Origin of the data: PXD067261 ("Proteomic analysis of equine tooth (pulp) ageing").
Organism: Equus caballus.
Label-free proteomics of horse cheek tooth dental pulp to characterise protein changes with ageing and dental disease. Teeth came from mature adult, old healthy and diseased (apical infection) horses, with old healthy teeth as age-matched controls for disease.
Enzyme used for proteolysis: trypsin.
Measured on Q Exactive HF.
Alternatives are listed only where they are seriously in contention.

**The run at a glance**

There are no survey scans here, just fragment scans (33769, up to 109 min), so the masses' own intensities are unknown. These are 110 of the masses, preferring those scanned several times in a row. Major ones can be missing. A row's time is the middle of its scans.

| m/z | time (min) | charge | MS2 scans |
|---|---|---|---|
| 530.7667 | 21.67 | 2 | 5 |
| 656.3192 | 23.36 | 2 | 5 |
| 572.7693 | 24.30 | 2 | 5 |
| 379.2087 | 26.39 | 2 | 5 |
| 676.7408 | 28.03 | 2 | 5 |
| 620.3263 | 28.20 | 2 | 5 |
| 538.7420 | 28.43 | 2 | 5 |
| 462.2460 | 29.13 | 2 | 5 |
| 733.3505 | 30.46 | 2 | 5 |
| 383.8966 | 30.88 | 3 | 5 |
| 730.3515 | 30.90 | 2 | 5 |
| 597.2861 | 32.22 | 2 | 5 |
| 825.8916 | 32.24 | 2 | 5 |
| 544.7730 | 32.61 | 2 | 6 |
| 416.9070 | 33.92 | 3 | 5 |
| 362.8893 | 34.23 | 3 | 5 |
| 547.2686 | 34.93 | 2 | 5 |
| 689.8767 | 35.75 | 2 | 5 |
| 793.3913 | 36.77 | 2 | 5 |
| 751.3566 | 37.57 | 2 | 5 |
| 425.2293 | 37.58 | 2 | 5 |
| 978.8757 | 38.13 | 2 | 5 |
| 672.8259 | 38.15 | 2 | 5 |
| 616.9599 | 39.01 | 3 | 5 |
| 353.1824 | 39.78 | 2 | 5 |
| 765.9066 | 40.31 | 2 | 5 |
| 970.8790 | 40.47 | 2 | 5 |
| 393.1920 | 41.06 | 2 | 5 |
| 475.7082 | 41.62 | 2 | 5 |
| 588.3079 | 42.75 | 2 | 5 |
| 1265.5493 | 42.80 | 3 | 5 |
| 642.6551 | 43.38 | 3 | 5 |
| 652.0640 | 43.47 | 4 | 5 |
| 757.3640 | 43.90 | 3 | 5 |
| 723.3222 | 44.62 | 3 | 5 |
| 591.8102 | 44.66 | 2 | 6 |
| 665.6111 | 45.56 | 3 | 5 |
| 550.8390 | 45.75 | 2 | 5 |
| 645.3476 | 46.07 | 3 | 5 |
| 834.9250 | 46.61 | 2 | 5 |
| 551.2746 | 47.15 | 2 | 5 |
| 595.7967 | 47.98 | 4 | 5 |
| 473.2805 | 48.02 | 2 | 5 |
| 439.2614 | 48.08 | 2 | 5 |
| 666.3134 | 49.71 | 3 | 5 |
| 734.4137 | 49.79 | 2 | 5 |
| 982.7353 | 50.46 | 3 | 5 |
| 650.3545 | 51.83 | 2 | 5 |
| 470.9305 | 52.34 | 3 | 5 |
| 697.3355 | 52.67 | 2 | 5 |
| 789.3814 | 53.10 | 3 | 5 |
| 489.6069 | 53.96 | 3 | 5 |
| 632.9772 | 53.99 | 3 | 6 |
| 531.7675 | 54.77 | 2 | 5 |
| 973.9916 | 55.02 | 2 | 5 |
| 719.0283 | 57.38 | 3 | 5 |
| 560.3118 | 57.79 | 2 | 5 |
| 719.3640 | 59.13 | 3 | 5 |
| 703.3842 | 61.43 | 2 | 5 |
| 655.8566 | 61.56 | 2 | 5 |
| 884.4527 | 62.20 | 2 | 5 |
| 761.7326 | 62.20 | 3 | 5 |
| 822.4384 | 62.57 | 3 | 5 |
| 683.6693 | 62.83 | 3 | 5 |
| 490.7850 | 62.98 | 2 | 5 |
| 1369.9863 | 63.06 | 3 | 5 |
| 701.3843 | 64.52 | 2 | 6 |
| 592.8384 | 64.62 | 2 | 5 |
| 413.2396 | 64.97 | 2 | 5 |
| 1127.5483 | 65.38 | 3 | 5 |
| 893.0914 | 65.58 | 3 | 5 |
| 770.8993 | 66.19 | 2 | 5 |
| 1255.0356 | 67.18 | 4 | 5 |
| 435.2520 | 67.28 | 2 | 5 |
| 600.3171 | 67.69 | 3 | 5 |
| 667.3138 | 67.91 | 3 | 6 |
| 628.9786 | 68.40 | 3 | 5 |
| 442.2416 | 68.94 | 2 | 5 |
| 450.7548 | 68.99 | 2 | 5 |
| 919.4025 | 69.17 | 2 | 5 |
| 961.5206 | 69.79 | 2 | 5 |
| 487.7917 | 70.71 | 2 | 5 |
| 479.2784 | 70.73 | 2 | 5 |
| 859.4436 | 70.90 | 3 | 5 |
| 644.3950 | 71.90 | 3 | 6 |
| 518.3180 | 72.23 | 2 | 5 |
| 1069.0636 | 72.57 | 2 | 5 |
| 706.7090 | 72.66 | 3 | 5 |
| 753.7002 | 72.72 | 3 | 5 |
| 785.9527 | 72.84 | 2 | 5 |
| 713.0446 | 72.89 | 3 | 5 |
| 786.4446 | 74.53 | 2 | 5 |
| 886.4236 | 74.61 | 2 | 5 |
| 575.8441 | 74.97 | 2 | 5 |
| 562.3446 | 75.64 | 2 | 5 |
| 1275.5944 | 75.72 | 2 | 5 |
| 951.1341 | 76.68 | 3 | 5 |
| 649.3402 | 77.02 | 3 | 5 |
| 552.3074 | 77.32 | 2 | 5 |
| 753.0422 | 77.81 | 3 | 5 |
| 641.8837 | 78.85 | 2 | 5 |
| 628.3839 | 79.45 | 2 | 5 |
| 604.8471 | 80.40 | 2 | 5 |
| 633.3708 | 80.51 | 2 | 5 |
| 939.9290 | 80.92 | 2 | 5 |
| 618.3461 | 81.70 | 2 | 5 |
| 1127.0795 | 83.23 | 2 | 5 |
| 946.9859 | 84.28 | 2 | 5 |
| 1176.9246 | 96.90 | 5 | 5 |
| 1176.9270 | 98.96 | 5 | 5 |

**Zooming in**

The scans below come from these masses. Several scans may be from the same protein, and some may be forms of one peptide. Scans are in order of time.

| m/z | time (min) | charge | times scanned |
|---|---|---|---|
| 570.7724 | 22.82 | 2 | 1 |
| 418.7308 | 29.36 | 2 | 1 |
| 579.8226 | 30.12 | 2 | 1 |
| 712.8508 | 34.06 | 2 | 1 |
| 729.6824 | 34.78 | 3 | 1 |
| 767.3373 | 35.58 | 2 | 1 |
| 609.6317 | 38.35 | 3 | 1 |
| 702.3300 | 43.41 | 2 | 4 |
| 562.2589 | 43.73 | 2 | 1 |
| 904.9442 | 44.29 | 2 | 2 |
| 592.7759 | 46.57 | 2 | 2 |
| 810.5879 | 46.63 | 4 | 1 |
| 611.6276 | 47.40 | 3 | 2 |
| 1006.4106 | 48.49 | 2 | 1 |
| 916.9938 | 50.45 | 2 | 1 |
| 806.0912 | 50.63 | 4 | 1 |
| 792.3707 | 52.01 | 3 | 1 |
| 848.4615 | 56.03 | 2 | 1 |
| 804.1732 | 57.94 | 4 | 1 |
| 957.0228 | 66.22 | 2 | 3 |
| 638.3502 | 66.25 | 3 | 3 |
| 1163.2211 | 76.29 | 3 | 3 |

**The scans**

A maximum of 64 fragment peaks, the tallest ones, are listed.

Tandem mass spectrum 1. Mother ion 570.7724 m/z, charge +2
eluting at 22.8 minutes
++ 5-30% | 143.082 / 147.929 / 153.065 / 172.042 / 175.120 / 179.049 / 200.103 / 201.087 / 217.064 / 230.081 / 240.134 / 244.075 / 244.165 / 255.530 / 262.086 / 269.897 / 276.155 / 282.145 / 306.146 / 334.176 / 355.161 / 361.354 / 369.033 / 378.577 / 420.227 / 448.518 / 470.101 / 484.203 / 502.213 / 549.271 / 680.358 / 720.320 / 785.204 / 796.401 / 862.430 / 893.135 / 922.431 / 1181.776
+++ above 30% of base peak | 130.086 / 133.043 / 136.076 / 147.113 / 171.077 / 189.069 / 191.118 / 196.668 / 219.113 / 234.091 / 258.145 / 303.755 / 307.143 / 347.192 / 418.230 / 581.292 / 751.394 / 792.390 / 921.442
Interpretation: C[Carbamidomethyl]TQAVYAAEK, 99%
From: Cysteine and glycine-rich protein 1 (CSRP1, A0A9L0TIP7)
Assignments: {"y1-NH3": 130.09, "a1": 133.04, "imm. Y": 136.08, "int AA": 143.08, "y1": 147.11, "int QA": 200.10, "int AE": 201.09, "a2": 234.09, "b2-H2O": 244.08, "y2-H2O": 258.15, "b2": 262.09, "y2": 276.16, "y5-H2O++": 282.15, "int YAA": 306.15, "int AVY": 334.18, "y3": 347.19, "y4": 418.23, "y5": 581.29, "y6": 680.36, "y7": 751.39, "y8-NH3": 862.43}

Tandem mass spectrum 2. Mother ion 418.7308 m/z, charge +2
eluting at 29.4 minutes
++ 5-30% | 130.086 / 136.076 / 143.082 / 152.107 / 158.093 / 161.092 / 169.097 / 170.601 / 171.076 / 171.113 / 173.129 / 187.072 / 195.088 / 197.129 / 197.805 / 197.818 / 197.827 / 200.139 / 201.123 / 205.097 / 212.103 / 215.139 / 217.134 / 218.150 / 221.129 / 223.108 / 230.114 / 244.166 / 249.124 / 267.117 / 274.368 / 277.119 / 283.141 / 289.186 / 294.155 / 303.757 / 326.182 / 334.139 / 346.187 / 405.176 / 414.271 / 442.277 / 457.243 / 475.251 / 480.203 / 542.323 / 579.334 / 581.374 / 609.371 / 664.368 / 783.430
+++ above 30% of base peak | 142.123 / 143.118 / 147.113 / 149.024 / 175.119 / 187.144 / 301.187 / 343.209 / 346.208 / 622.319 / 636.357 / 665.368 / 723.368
Interpretation: LTFEGAAK, 99%
From: Centromere protein V (CENPV, F7A4S7)
Assignments: {"y1-NH3": 130.09, "y1": 147.11, "a2": 187.14, "b2-H2O": 197.13, "y2-H2O": 200.14, "y2-NH3": 201.12, "b2": 215.14, "y2": 218.15, "y3": 289.19, "int FEG": 334.14, "y4": 346.21, "int FEGA": 405.18, "y5-H2O": 457.24, "y5": 475.25, "y6": 622.32, "y7": 723.37}

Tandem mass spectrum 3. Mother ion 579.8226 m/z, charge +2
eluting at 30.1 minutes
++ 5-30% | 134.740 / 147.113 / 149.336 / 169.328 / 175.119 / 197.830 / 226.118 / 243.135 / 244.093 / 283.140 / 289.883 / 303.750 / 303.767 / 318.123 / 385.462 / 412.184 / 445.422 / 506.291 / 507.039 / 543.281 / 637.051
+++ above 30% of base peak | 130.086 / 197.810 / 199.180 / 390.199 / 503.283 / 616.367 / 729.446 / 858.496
Interpretation: GDKELLIGGEK, 99%
From: Fibrinogen alpha chain (FGA, A0A3Q2HTG2)
Assignments: {"y1-NH3": 130.09, "y1": 147.11, "int EL": 243.14, "int GGE": 244.09, "b3-H2O": 283.14, "y4": 390.20, "b4-H2O": 412.18, "y5": 503.28, "b5": 543.28, "y6": 616.37, "y7": 729.45, "y8": 858.50}

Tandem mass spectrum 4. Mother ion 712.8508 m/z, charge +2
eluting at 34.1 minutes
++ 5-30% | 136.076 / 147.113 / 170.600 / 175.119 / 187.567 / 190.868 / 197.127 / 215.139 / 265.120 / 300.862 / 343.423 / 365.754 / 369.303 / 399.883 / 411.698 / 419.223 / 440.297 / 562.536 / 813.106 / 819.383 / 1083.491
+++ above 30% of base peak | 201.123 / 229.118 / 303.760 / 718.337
Interpretation: VEITYTPSDGSQK, 99%
From: isocitrate dehydrogenase (NADP(+)) (IDH1, A0A9L0TM63)
Assignments: {"imm. Y": 136.08, "y1": 147.11, "int IT-H2O": 197.13, "a2": 201.12, "int IT": 215.14, "b2": 229.12, "int TY": 265.12, "y4": 419.22, "y7": 718.34, "y8": 819.38, "y10": 1083.49}

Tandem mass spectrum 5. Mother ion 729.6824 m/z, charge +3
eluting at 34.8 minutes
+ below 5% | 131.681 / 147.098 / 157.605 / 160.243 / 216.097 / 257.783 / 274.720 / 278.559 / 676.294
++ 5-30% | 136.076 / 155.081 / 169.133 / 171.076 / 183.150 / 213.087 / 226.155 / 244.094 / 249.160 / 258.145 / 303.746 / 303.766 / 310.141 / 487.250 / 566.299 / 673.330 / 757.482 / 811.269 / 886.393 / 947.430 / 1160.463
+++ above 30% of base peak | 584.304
Interpretation: NEKEAAGEGPVLYEDPPDQK at M+1, 60%
From: DNA-(apurinic or apyrimidinic site) endonuclease (APEX1, A0A9L0RWG4), if the peptide is right
Assignments: {"imm. Y": 136.08, "int GP": 155.08, "int DP": 213.09, "a2": 216.10, "b2": 244.09, "y2-NH3": 258.15, "int DPP": 310.14, "y4": 487.25, "y5-H2O": 566.30, "y5": 584.30, "b9": 886.39, "b18-H2O++": 947.43}

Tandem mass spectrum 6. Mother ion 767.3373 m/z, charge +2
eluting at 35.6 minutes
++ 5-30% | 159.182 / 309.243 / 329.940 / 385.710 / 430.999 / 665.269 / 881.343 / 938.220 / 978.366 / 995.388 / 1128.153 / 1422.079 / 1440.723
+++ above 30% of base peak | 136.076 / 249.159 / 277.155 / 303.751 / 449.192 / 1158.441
Interpretation: LYVYNTDTDNC[Carbamidomethyl]R, 99%
From: Golgi reassembly stacking protein 2 (GORASP2, F7BBI4)
Assignments: {"imm. Y": 136.08, "a2": 249.16, "b2": 277.16, "y3": 449.19, "y5": 665.27, "y7": 881.34, "y8-NH3": 978.37, "y8": 995.39, "y9": 1158.44}

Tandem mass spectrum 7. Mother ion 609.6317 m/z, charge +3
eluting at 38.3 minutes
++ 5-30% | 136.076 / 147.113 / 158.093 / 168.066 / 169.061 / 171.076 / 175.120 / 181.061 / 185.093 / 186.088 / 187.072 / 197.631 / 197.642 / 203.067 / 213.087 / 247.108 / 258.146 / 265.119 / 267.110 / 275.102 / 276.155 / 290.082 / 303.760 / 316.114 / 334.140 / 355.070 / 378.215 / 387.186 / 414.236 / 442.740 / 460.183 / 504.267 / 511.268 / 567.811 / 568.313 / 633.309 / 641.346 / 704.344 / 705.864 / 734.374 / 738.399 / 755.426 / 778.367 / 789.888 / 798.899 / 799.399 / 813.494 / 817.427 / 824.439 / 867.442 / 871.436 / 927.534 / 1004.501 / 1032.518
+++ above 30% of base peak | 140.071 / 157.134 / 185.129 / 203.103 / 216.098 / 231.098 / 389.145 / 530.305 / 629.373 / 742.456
Interpretation: TEEGEFLHEGGGVRGPR, 99%
From: Fibrinogen alpha chain (FGA, A0A3Q2HTG2)
Assignments: {"y1-NH3": 158.09, "y1": 175.12, "a2": 203.10, "b2-H2O": 213.09, "b2": 231.10, "int EEG": 316.11, "int GEF": 334.14, "y8++": 378.22, "y9++": 442.74, "y10++": 511.27, "y11++": 567.81, "y12++": 641.35, "y13++": 705.86, "y14++": 734.37, "y8-NH3": 738.40, "y8": 755.43, "b15++": 778.37, "y15-H2O++": 789.89, "y15++": 798.90, "y15++ iso1": 799.40, "y9-NH3": 867.44, "y10-NH3": 1004.50}

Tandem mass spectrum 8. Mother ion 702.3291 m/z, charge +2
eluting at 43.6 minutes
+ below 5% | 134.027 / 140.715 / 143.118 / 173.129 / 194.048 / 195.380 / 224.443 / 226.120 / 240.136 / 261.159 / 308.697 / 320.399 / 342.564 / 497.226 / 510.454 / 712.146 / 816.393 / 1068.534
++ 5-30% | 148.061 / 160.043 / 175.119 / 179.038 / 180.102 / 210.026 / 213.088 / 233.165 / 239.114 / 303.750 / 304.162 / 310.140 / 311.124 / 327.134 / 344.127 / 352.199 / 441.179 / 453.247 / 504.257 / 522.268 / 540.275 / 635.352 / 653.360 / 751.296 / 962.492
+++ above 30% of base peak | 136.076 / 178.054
Interpretation: LTHTSLPPDMYE, 99%
From: Lumican (LUM, A0A9L0T021)
Assignments: {"imm. Y": 136.08, "y1": 148.06, "int PD": 213.09, "int TH": 239.11, "int PPD": 310.14, "y2": 311.12, "int PDM": 344.13, "b3": 352.20, "int PPDM": 441.18, "b4": 453.25, "b5-H2O": 522.27, "b5": 540.28, "b6-H2O": 635.35, "b6": 653.36, "y6": 751.30, "b9": 962.49}

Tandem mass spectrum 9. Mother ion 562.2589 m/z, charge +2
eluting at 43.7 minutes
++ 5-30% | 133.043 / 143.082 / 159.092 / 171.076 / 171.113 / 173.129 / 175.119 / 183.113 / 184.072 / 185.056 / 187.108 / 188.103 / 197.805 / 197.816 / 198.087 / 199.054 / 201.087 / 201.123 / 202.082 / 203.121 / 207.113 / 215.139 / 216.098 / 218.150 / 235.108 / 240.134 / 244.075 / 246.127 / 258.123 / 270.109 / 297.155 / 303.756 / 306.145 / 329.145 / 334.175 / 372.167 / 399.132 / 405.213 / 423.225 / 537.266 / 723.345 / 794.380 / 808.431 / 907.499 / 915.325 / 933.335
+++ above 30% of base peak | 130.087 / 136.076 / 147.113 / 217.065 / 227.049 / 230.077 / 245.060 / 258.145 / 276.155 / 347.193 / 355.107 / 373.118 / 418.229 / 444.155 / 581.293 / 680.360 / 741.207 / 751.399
Against scan 1, the neutral mass is about 17.03 Da lighter. Shared peaks include that scan's y1, y2, y3, y4, y5, y6 and y7. Shifted by that mass: scan 1's b2 to 245.06.
Interpretation: C[Pyro-carbamidomethyl]TQAVYAAEK, 75%
From: Cysteine and glycine-rich protein 1 (CSRP1, A0A9L0TIP7), if the peptide is right
Assignments: {"y1-NH3": 130.09, "imm. Y": 136.08, "int AA": 143.08, "y1": 147.11, "int AV": 171.11, "int AE": 201.09, "int YA-CO": 207.11, "a2": 217.07, "b2-H2O": 227.05, "int YA": 235.11, "b2": 245.06, "y2-H2O": 258.15, "y2": 276.16, "int YAA": 306.15, "int AVY": 334.18, "y3": 347.19, "b3-H2O": 355.11, "b3": 373.12, "int AVYA": 405.21, "y4": 418.23, "b4": 444.16, "y5": 581.29, "y6": 680.36, "y7": 751.40}

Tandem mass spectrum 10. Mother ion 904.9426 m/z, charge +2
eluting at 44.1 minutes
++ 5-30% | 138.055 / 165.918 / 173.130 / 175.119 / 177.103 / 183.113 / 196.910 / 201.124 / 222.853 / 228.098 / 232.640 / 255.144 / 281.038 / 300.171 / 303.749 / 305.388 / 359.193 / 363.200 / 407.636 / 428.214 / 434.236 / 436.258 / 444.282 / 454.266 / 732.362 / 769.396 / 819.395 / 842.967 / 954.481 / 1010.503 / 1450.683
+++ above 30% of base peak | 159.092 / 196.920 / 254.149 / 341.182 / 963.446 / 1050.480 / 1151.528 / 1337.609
Interpretation: LSASIWTSGSSGPGSASTR, 99%
From: Fibrinogen alpha chain (FGA, A0A3Q2HTG2)
Assignments: {"imm. W": 159.09, "a2": 173.13, "y1": 175.12, "b2-H2O": 183.11, "b2": 201.12, "b3-H2O": 254.15, "int IW": 300.17, "b4-H2O": 341.18, "b4": 359.19, "y3": 363.20, "y4": 434.24, "b5-H2O": 454.27, "y8": 732.36, "y9": 819.40, "y11": 963.45, "y12": 1050.48, "y13": 1151.53, "y14": 1337.61, "y15": 1450.68}

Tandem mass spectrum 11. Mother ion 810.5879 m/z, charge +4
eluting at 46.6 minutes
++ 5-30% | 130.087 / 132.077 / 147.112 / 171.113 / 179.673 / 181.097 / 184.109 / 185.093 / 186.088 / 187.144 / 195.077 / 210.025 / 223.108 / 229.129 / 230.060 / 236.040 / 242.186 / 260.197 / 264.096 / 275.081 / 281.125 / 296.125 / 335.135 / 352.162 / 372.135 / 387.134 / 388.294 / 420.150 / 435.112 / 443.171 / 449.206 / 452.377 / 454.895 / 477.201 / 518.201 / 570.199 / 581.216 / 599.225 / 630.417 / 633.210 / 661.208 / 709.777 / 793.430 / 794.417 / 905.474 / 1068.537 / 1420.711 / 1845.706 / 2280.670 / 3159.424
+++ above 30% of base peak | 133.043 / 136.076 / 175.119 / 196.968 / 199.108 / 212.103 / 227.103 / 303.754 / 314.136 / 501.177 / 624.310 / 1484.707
Interpretation: SSPNC[Carbamidomethyl]APEC[Carbamidomethyl]N[Deamidated]C[Carbamidomethyl]PESYPTAM[Oxidation]YC[Carbamidomethyl]DELKLK at M+1, 45%; SSPNC[Carbamidomethyl]APEC[Carbamidomethyl]NC[Carbamidomethyl]PESYPTAM[Oxidation]YC[Carbamidomethyl]DELKLK at M+2, 30%; SSPNC[Carbamidomethyl]APEC[Carbamidomethyl]NC[Carbamidomethyl]PESYP[Oxidation]TAMYC[Carbamidomethyl]DELKLK at M+2, 10%
From: Lumican (LUM, A0A9L0T021)
Assignments, taking the likeliest candidate: {"y1-NH3": 130.09, "imm. C(cam)": 133.04, "imm. Y": 136.08, "y1": 147.11, "y2-H2O": 242.19, "y2": 260.20, "y3": 388.29, "b6-H2O": 599.23, "y5": 630.42, "y7": 905.47, "y8": 1068.54, "y12-CH4SO": 1420.71, "y12": 1484.71}

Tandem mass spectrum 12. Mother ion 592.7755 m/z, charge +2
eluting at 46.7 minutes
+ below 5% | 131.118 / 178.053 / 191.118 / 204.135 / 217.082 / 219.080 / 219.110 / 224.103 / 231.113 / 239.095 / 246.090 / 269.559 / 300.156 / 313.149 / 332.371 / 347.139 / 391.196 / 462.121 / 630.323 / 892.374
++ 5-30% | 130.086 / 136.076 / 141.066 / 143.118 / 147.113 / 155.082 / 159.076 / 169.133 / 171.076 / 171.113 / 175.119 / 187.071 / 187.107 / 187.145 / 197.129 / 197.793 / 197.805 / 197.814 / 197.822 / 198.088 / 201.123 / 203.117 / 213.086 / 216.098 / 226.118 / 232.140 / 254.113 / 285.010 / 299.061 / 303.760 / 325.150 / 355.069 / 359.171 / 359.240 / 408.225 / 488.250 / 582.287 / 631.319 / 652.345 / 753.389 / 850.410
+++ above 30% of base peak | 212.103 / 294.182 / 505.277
Interpretation: ADMNTFPNFK, 99%
From: ATP synthase peripheral stalk subunit F6, mitochondrial (A0A9L0R3Z9)
Assignments: {"y1-NH3": 130.09, "y1": 147.11, "a2": 159.08, "b2": 187.07, "y2": 294.18, "int MNT": 347.14, "int FPN": 359.17, "y3-NH3": 391.20, "y3": 408.23, "y4-NH3": 488.25, "y4": 505.28, "y5": 652.35, "y6": 753.39, "y7-NH3": 850.41}

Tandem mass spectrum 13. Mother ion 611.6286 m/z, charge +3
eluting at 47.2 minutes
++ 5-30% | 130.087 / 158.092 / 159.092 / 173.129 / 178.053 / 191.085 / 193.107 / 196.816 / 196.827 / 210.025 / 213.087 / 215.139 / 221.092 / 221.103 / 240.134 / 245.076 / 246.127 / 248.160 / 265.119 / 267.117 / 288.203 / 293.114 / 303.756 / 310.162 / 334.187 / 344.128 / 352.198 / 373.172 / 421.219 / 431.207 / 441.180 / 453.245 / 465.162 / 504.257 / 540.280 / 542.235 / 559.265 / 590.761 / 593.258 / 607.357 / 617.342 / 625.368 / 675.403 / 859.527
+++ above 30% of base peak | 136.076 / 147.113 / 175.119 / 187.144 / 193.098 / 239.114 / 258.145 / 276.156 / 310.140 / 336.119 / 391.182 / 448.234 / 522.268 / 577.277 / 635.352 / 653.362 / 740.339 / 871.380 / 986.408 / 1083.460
Relative to scan 8, the neutral mass is about 429.22 Da heavier. Shared peaks include scan 8's b3, b4, b5 and b6. Moved by the same mass: that scan's y1 to 577.28 (y4 here), y2 to 740.34 (y5 here).
Interpretation: LTHTSLPPDMYEC[Carbamidomethyl]LR, 99%
From: Lumican (LUM, A0A9L0T021)
Assignments: {"imm. Y": 136.08, "y1-NH3": 158.09, "y1": 175.12, "a2": 187.14, "int PD": 213.09, "b2": 215.14, "int TH-H2O": 221.10, "int TH": 239.11, "int YE-CO": 265.12, "y2": 288.20, "int YE": 293.11, "int PPD": 310.14, "b3-H2O": 334.19, "int PDM": 344.13, "b3": 352.20, "y3-NH3": 431.21, "int PPDM": 441.18, "y3": 448.23, "b4": 453.25, "b5-H2O": 522.27, "b5": 540.28, "y8++": 542.24, "y4-H2O": 559.27, "y4": 577.28, "y9++": 590.76, "a6": 625.37, "b6-H2O": 635.35, "b6": 653.36, "y5": 740.34, "y6": 871.38, "y7": 986.41, "y8": 1083.46}

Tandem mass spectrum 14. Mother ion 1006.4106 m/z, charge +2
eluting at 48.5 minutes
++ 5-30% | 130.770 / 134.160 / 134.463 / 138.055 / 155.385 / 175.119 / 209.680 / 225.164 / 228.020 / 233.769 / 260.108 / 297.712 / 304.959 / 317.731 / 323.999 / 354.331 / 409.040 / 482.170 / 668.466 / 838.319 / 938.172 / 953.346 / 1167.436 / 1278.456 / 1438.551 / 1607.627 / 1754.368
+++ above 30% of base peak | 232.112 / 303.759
Interpretation: C[Carbamidomethyl]VSNIGDVVDDEEC[Carbamidomethyl]NMR, 90%
From: Thrombospondin type 1 domain containing 4 (THSD4, F6UWV1)
Assignments: {"y1": 175.12, "a2": 232.11, "b2": 260.11, "y6": 838.32, "y7": 953.35, "y9": 1167.44, "y12": 1438.55}

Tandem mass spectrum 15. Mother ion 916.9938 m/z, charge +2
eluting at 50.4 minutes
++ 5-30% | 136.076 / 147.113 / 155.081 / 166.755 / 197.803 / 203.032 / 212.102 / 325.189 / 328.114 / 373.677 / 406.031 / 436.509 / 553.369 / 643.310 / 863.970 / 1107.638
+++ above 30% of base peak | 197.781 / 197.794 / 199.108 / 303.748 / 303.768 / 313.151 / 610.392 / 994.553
Interpretation: TPNIN[Deamidated]GQIPTGEGPPLVK, 85%
From: Protein 4.1 (EPB41, A0A3Q2HSH6)
Assignments: {"y1": 147.11, "b2": 199.11, "b3": 313.15, "int PNI": 325.19, "y5": 553.37, "y6": 610.39, "y10": 994.55, "y11": 1107.64}

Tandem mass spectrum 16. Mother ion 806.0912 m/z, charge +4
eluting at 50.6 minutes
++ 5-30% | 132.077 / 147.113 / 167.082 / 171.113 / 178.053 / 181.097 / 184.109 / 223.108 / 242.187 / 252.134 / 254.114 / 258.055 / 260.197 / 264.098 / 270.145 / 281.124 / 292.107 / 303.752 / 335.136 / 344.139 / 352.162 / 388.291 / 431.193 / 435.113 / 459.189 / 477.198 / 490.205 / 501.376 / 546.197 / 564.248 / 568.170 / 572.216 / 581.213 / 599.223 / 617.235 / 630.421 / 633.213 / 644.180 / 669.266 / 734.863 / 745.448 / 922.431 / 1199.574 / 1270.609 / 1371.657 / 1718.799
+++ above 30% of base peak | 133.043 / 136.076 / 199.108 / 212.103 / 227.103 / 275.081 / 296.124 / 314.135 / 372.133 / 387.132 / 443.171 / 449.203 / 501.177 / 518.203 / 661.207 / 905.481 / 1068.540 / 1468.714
Interpretation: SSPNC[Carbamidomethyl]APEC[Carbamidomethyl]NC[Carbamidomethyl]PESYPTAMYC[Carbamidomethyl]DELKLK, 99%
From: Lumican (LUM, A0A9L0T021)
Assignments: {"imm. C(cam)": 133.04, "imm. Y": 136.08, "y1": 147.11, "y2-H2O": 242.19, "int PTA-H2O": 252.13, "b3-H2O": 254.11, "y2": 260.20, "int PTA": 270.15, "int PES-H2O": 296.12, "int PES": 314.14, "int PNC[Carbamidomethyl]": 372.13, "int PEC[Carbamidomethyl]": 387.13, "y3": 388.29, "int C[Carbamidomethyl]NC[Carbamidomethyl]": 435.11, "int PNC[Carbamidomethyl]A": 443.17, "int SYPT": 449.20, "int PESY": 477.20, "int PEC[Carbamidomethyl]N": 501.18, "y4": 501.38, "a5": 518.20, "b5": 546.20, "int PTAMY": 564.25, "int YC[Carbamidomethyl]DE": 568.17, "b6-H2O": 599.22, "b6": 617.24, "y5": 630.42, "int PEC[Carbamidomethyl]NC[Carbamidomethyl]": 661.21, "int PNC[Carbamidomethyl]APE": 669.27, "y12++": 734.86, "y6": 745.45, "y7": 905.48, "y8": 1068.54, "y9": 1199.57, "y10": 1270.61, "y11": 1371.66, "y12": 1468.71, "y14": 1718.80}

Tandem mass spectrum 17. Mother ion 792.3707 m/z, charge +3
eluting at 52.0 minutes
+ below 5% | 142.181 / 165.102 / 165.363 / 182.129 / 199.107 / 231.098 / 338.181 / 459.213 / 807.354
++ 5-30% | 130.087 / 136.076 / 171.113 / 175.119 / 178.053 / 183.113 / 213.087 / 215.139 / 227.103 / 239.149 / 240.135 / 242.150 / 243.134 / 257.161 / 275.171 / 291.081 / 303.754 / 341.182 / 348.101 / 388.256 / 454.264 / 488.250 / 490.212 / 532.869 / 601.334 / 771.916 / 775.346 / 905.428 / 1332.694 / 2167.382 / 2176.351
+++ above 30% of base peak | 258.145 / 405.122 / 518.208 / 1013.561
Interpretation: unknown

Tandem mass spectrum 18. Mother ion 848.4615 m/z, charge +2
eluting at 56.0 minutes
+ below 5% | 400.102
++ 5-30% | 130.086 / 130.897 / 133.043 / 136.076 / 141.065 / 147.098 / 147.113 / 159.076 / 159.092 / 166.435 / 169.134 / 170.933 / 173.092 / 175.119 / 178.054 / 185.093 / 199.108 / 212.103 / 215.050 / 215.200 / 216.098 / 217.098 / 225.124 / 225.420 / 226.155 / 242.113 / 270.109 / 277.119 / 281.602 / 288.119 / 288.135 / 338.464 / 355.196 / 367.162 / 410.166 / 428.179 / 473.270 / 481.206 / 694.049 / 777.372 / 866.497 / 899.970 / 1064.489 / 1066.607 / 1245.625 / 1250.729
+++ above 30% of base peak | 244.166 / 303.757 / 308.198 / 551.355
Interpretation: ADTASALTVDVTPPIPK, 90%
From: Golgi reassembly stacking protein 2 (GORASP2, F7BBI4)
Assignments: {"y1-NH3": 130.09, "y1": 147.11, "a2": 159.08, "int TA": 173.09, "int TP": 199.11, "y2-H2O": 226.16, "y2": 244.17, "b3-H2O": 270.11, "b3": 288.12, "int PPI": 308.20, "b5-H2O": 428.18, "y5": 551.36, "y8": 866.50, "y10": 1066.61, "y12": 1250.73}

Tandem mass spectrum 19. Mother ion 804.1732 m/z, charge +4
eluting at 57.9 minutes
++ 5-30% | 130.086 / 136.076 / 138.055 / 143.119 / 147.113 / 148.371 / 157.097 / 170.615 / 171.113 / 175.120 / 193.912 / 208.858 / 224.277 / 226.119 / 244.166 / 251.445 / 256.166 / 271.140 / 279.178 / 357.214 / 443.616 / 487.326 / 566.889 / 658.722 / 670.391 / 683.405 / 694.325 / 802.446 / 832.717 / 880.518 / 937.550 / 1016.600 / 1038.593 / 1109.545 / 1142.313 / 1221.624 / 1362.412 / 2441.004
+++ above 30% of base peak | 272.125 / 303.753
Interpretation: GVNIGGAGSYIYEKPSAEGPQVTGPIEVPVAR at M+1, 60%
From: Cysteine-rich protein 2 (CRIP2, A0A9L0SV04), if the peptide is right
Assignments: {"imm. Y": 136.08, "b2": 157.10, "y1": 175.12, "b3": 271.14, "y6": 670.39, "y8": 880.52, "y9": 937.55, "y10": 1038.59}

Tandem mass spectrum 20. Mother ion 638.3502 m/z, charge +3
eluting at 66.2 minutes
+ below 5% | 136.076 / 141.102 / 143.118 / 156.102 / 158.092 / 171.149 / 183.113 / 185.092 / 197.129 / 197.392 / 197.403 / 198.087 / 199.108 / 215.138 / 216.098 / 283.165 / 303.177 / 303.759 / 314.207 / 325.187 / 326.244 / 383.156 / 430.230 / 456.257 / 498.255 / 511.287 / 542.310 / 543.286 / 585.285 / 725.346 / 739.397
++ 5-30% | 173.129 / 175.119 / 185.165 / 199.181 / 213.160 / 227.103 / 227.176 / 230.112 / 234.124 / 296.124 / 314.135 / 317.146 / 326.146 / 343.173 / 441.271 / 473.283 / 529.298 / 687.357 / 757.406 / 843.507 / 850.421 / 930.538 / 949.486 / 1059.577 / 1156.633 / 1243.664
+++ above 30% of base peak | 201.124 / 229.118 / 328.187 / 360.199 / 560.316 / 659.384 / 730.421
Interpretation: DIVLTQSPESLAVSLGQR, 99%
From: Ig-like domain-containing protein (A0A9L0R052)
Assignments: {"y1-NH3": 158.09, "y1": 175.12, "int SP": 185.09, "int IV-CO": 185.17, "int LT-H2O": 197.13, "int QS-H2O": 198.09, "int PE-CO": 199.11, "a2": 201.12, "int IV": 213.16, "int LT": 215.14, "int QS": 216.10, "int PE": 227.10, "b2": 229.12, "int TQ": 230.11, "int SPE-H2O": 296.12, "y2": 303.18, "int SPE": 314.14, "int VLT": 314.21, "int TQS": 317.15, "int IVL": 326.24, "b3": 328.19, "y3-NH3": 343.17, "y3": 360.20, "int LTQS": 430.23, "b4": 441.27, "y4-NH3": 456.26, "y4": 473.28, "int PESLA": 498.26, "y5-NH3": 543.29, "y5": 560.32, "y6": 659.38, "y7": 730.42, "b7-H2O": 739.40, "b7": 757.41, "y8": 843.51, "y9": 930.54, "y10": 1059.58, "y11": 1156.63, "y12": 1243.66}

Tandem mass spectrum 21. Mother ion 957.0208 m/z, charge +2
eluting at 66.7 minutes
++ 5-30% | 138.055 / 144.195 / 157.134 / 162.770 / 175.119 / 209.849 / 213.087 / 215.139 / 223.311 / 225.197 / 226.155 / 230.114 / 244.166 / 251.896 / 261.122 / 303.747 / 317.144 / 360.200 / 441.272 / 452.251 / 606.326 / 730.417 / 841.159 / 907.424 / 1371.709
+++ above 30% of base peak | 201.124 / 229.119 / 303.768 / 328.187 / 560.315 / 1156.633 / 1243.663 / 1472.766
Same neutral mass as scan 20, in a different charge state and at about the same time. Recurring here: that scan's b3, b4, y1, y3, y5, y7, y11 and y12.
Interpretation: DIVLTQSPESLAVSLGQR, 99%
From: Ig-like domain-containing protein (A0A9L0R052)
Assignments: {"y1": 175.12, "a2": 201.12, "int LT": 215.14, "b2": 229.12, "int TQ": 230.11, "int TQS": 317.14, "b3": 328.19, "y3": 360.20, "b4": 441.27, "y5": 560.32, "y7": 730.42, "y11": 1156.63, "y12": 1243.66, "y13": 1371.71, "y14": 1472.77}

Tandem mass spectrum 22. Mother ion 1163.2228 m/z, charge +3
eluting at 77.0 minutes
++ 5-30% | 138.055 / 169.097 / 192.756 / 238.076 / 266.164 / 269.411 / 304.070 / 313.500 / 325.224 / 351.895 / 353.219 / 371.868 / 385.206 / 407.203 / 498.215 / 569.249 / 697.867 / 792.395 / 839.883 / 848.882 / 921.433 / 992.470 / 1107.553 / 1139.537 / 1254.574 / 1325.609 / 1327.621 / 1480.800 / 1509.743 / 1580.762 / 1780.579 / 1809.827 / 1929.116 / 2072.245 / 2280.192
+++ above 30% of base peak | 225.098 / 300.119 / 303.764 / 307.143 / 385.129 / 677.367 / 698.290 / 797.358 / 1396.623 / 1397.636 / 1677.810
Interpretation: no confident match

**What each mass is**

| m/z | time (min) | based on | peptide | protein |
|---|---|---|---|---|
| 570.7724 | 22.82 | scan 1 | C[Carbamidomethyl]TQAVYAAEK | CSRP1 |
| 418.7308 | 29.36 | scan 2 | LTFEGAAK | CENPV |
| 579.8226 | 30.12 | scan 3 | GDKELLIGGEK | FGA |
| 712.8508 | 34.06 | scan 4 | VEITYTPSDGSQK | IDH1 |
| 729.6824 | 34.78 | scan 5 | NEKEAAGEGPVLYEDPPDQK at M+1 (uncertain) | APEX1, if the peptide is right |
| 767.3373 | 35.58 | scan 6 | LYVYNTDTDNC[Carbamidomethyl]R | GORASP2 |
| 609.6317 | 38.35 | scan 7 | TEEGEFLHEGGGVRGPR | FGA |
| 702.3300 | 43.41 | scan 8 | LTHTSLPPDMYE | LUM |
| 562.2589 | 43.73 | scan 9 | C[Pyro-carbamidomethyl]TQAVYAAEK (uncertain) | CSRP1, if the peptide is right |
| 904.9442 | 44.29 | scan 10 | LSASIWTSGSSGPGSASTR | FGA |
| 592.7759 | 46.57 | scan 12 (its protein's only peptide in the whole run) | ADMNTFPNFK | ATP synthase peripheral stalk subunit F6, mitochondrial (A0A9L0R3Z9) (rests on one peptide) |
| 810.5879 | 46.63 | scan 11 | SSPNC[Carbamidomethyl]APEC[Carbamidomethyl]N[Deamidated]C[Carbamidomethyl]PESYPTAM[Oxidation]YC[Carbamidomethyl]DELKLK at M+1 (modification uncertain) | LUM |
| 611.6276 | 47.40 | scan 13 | LTHTSLPPDMYEC[Carbamidomethyl]LR | LUM |
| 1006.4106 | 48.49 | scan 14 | C[Carbamidomethyl]VSNIGDVVDDEEC[Carbamidomethyl]NMR | THSD4 |
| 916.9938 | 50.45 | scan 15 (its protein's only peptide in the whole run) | TPNIN[Deamidated]GQIPTGEGPPLVK | EPB41 (rests on one peptide) |
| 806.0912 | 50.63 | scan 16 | SSPNC[Carbamidomethyl]APEC[Carbamidomethyl]NC[Carbamidomethyl]PESYPTAMYC[Carbamidomethyl]DELKLK | LUM |
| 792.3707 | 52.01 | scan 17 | unknown | - |
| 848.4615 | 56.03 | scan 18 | ADTASALTVDVTPPIPK | GORASP2 |
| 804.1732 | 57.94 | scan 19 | GVNIGGAGSYIYEKPSAEGPQVTGPIEVPVAR at M+1 (uncertain) | CRIP2, if the peptide is right |
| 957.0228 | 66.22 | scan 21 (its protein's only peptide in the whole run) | DIVLTQSPESLAVSLGQR | Ig-like domain-containing protein (A0A9L0R052) (rests on one peptide) |
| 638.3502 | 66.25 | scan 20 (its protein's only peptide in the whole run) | DIVLTQSPESLAVSLGQR | Ig-like domain-containing protein (A0A9L0R052) (rests on one peptide) |
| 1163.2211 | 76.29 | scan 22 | unknown | - |

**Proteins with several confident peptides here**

- Scans 3, 7 and 10: 3 peptides of Fibrinogen alpha chain (FGA, A0A3Q2HTG2). These scans cover residues 19-35, 393-411 and 544-554 of its 733 residues.
- Scans 6 and 18: 2 peptides of Golgi reassembly stacking protein 2 (GORASP2, F7BBI4). These scans cover residues 163-174 and 405-421 of its 453 residues.
- Scans 8, 11, 13 and 16: 3 peptides of Lumican (LUM, A0A9L0T021). These scans cover residues 49-75 and 332-346 of its 354 residues.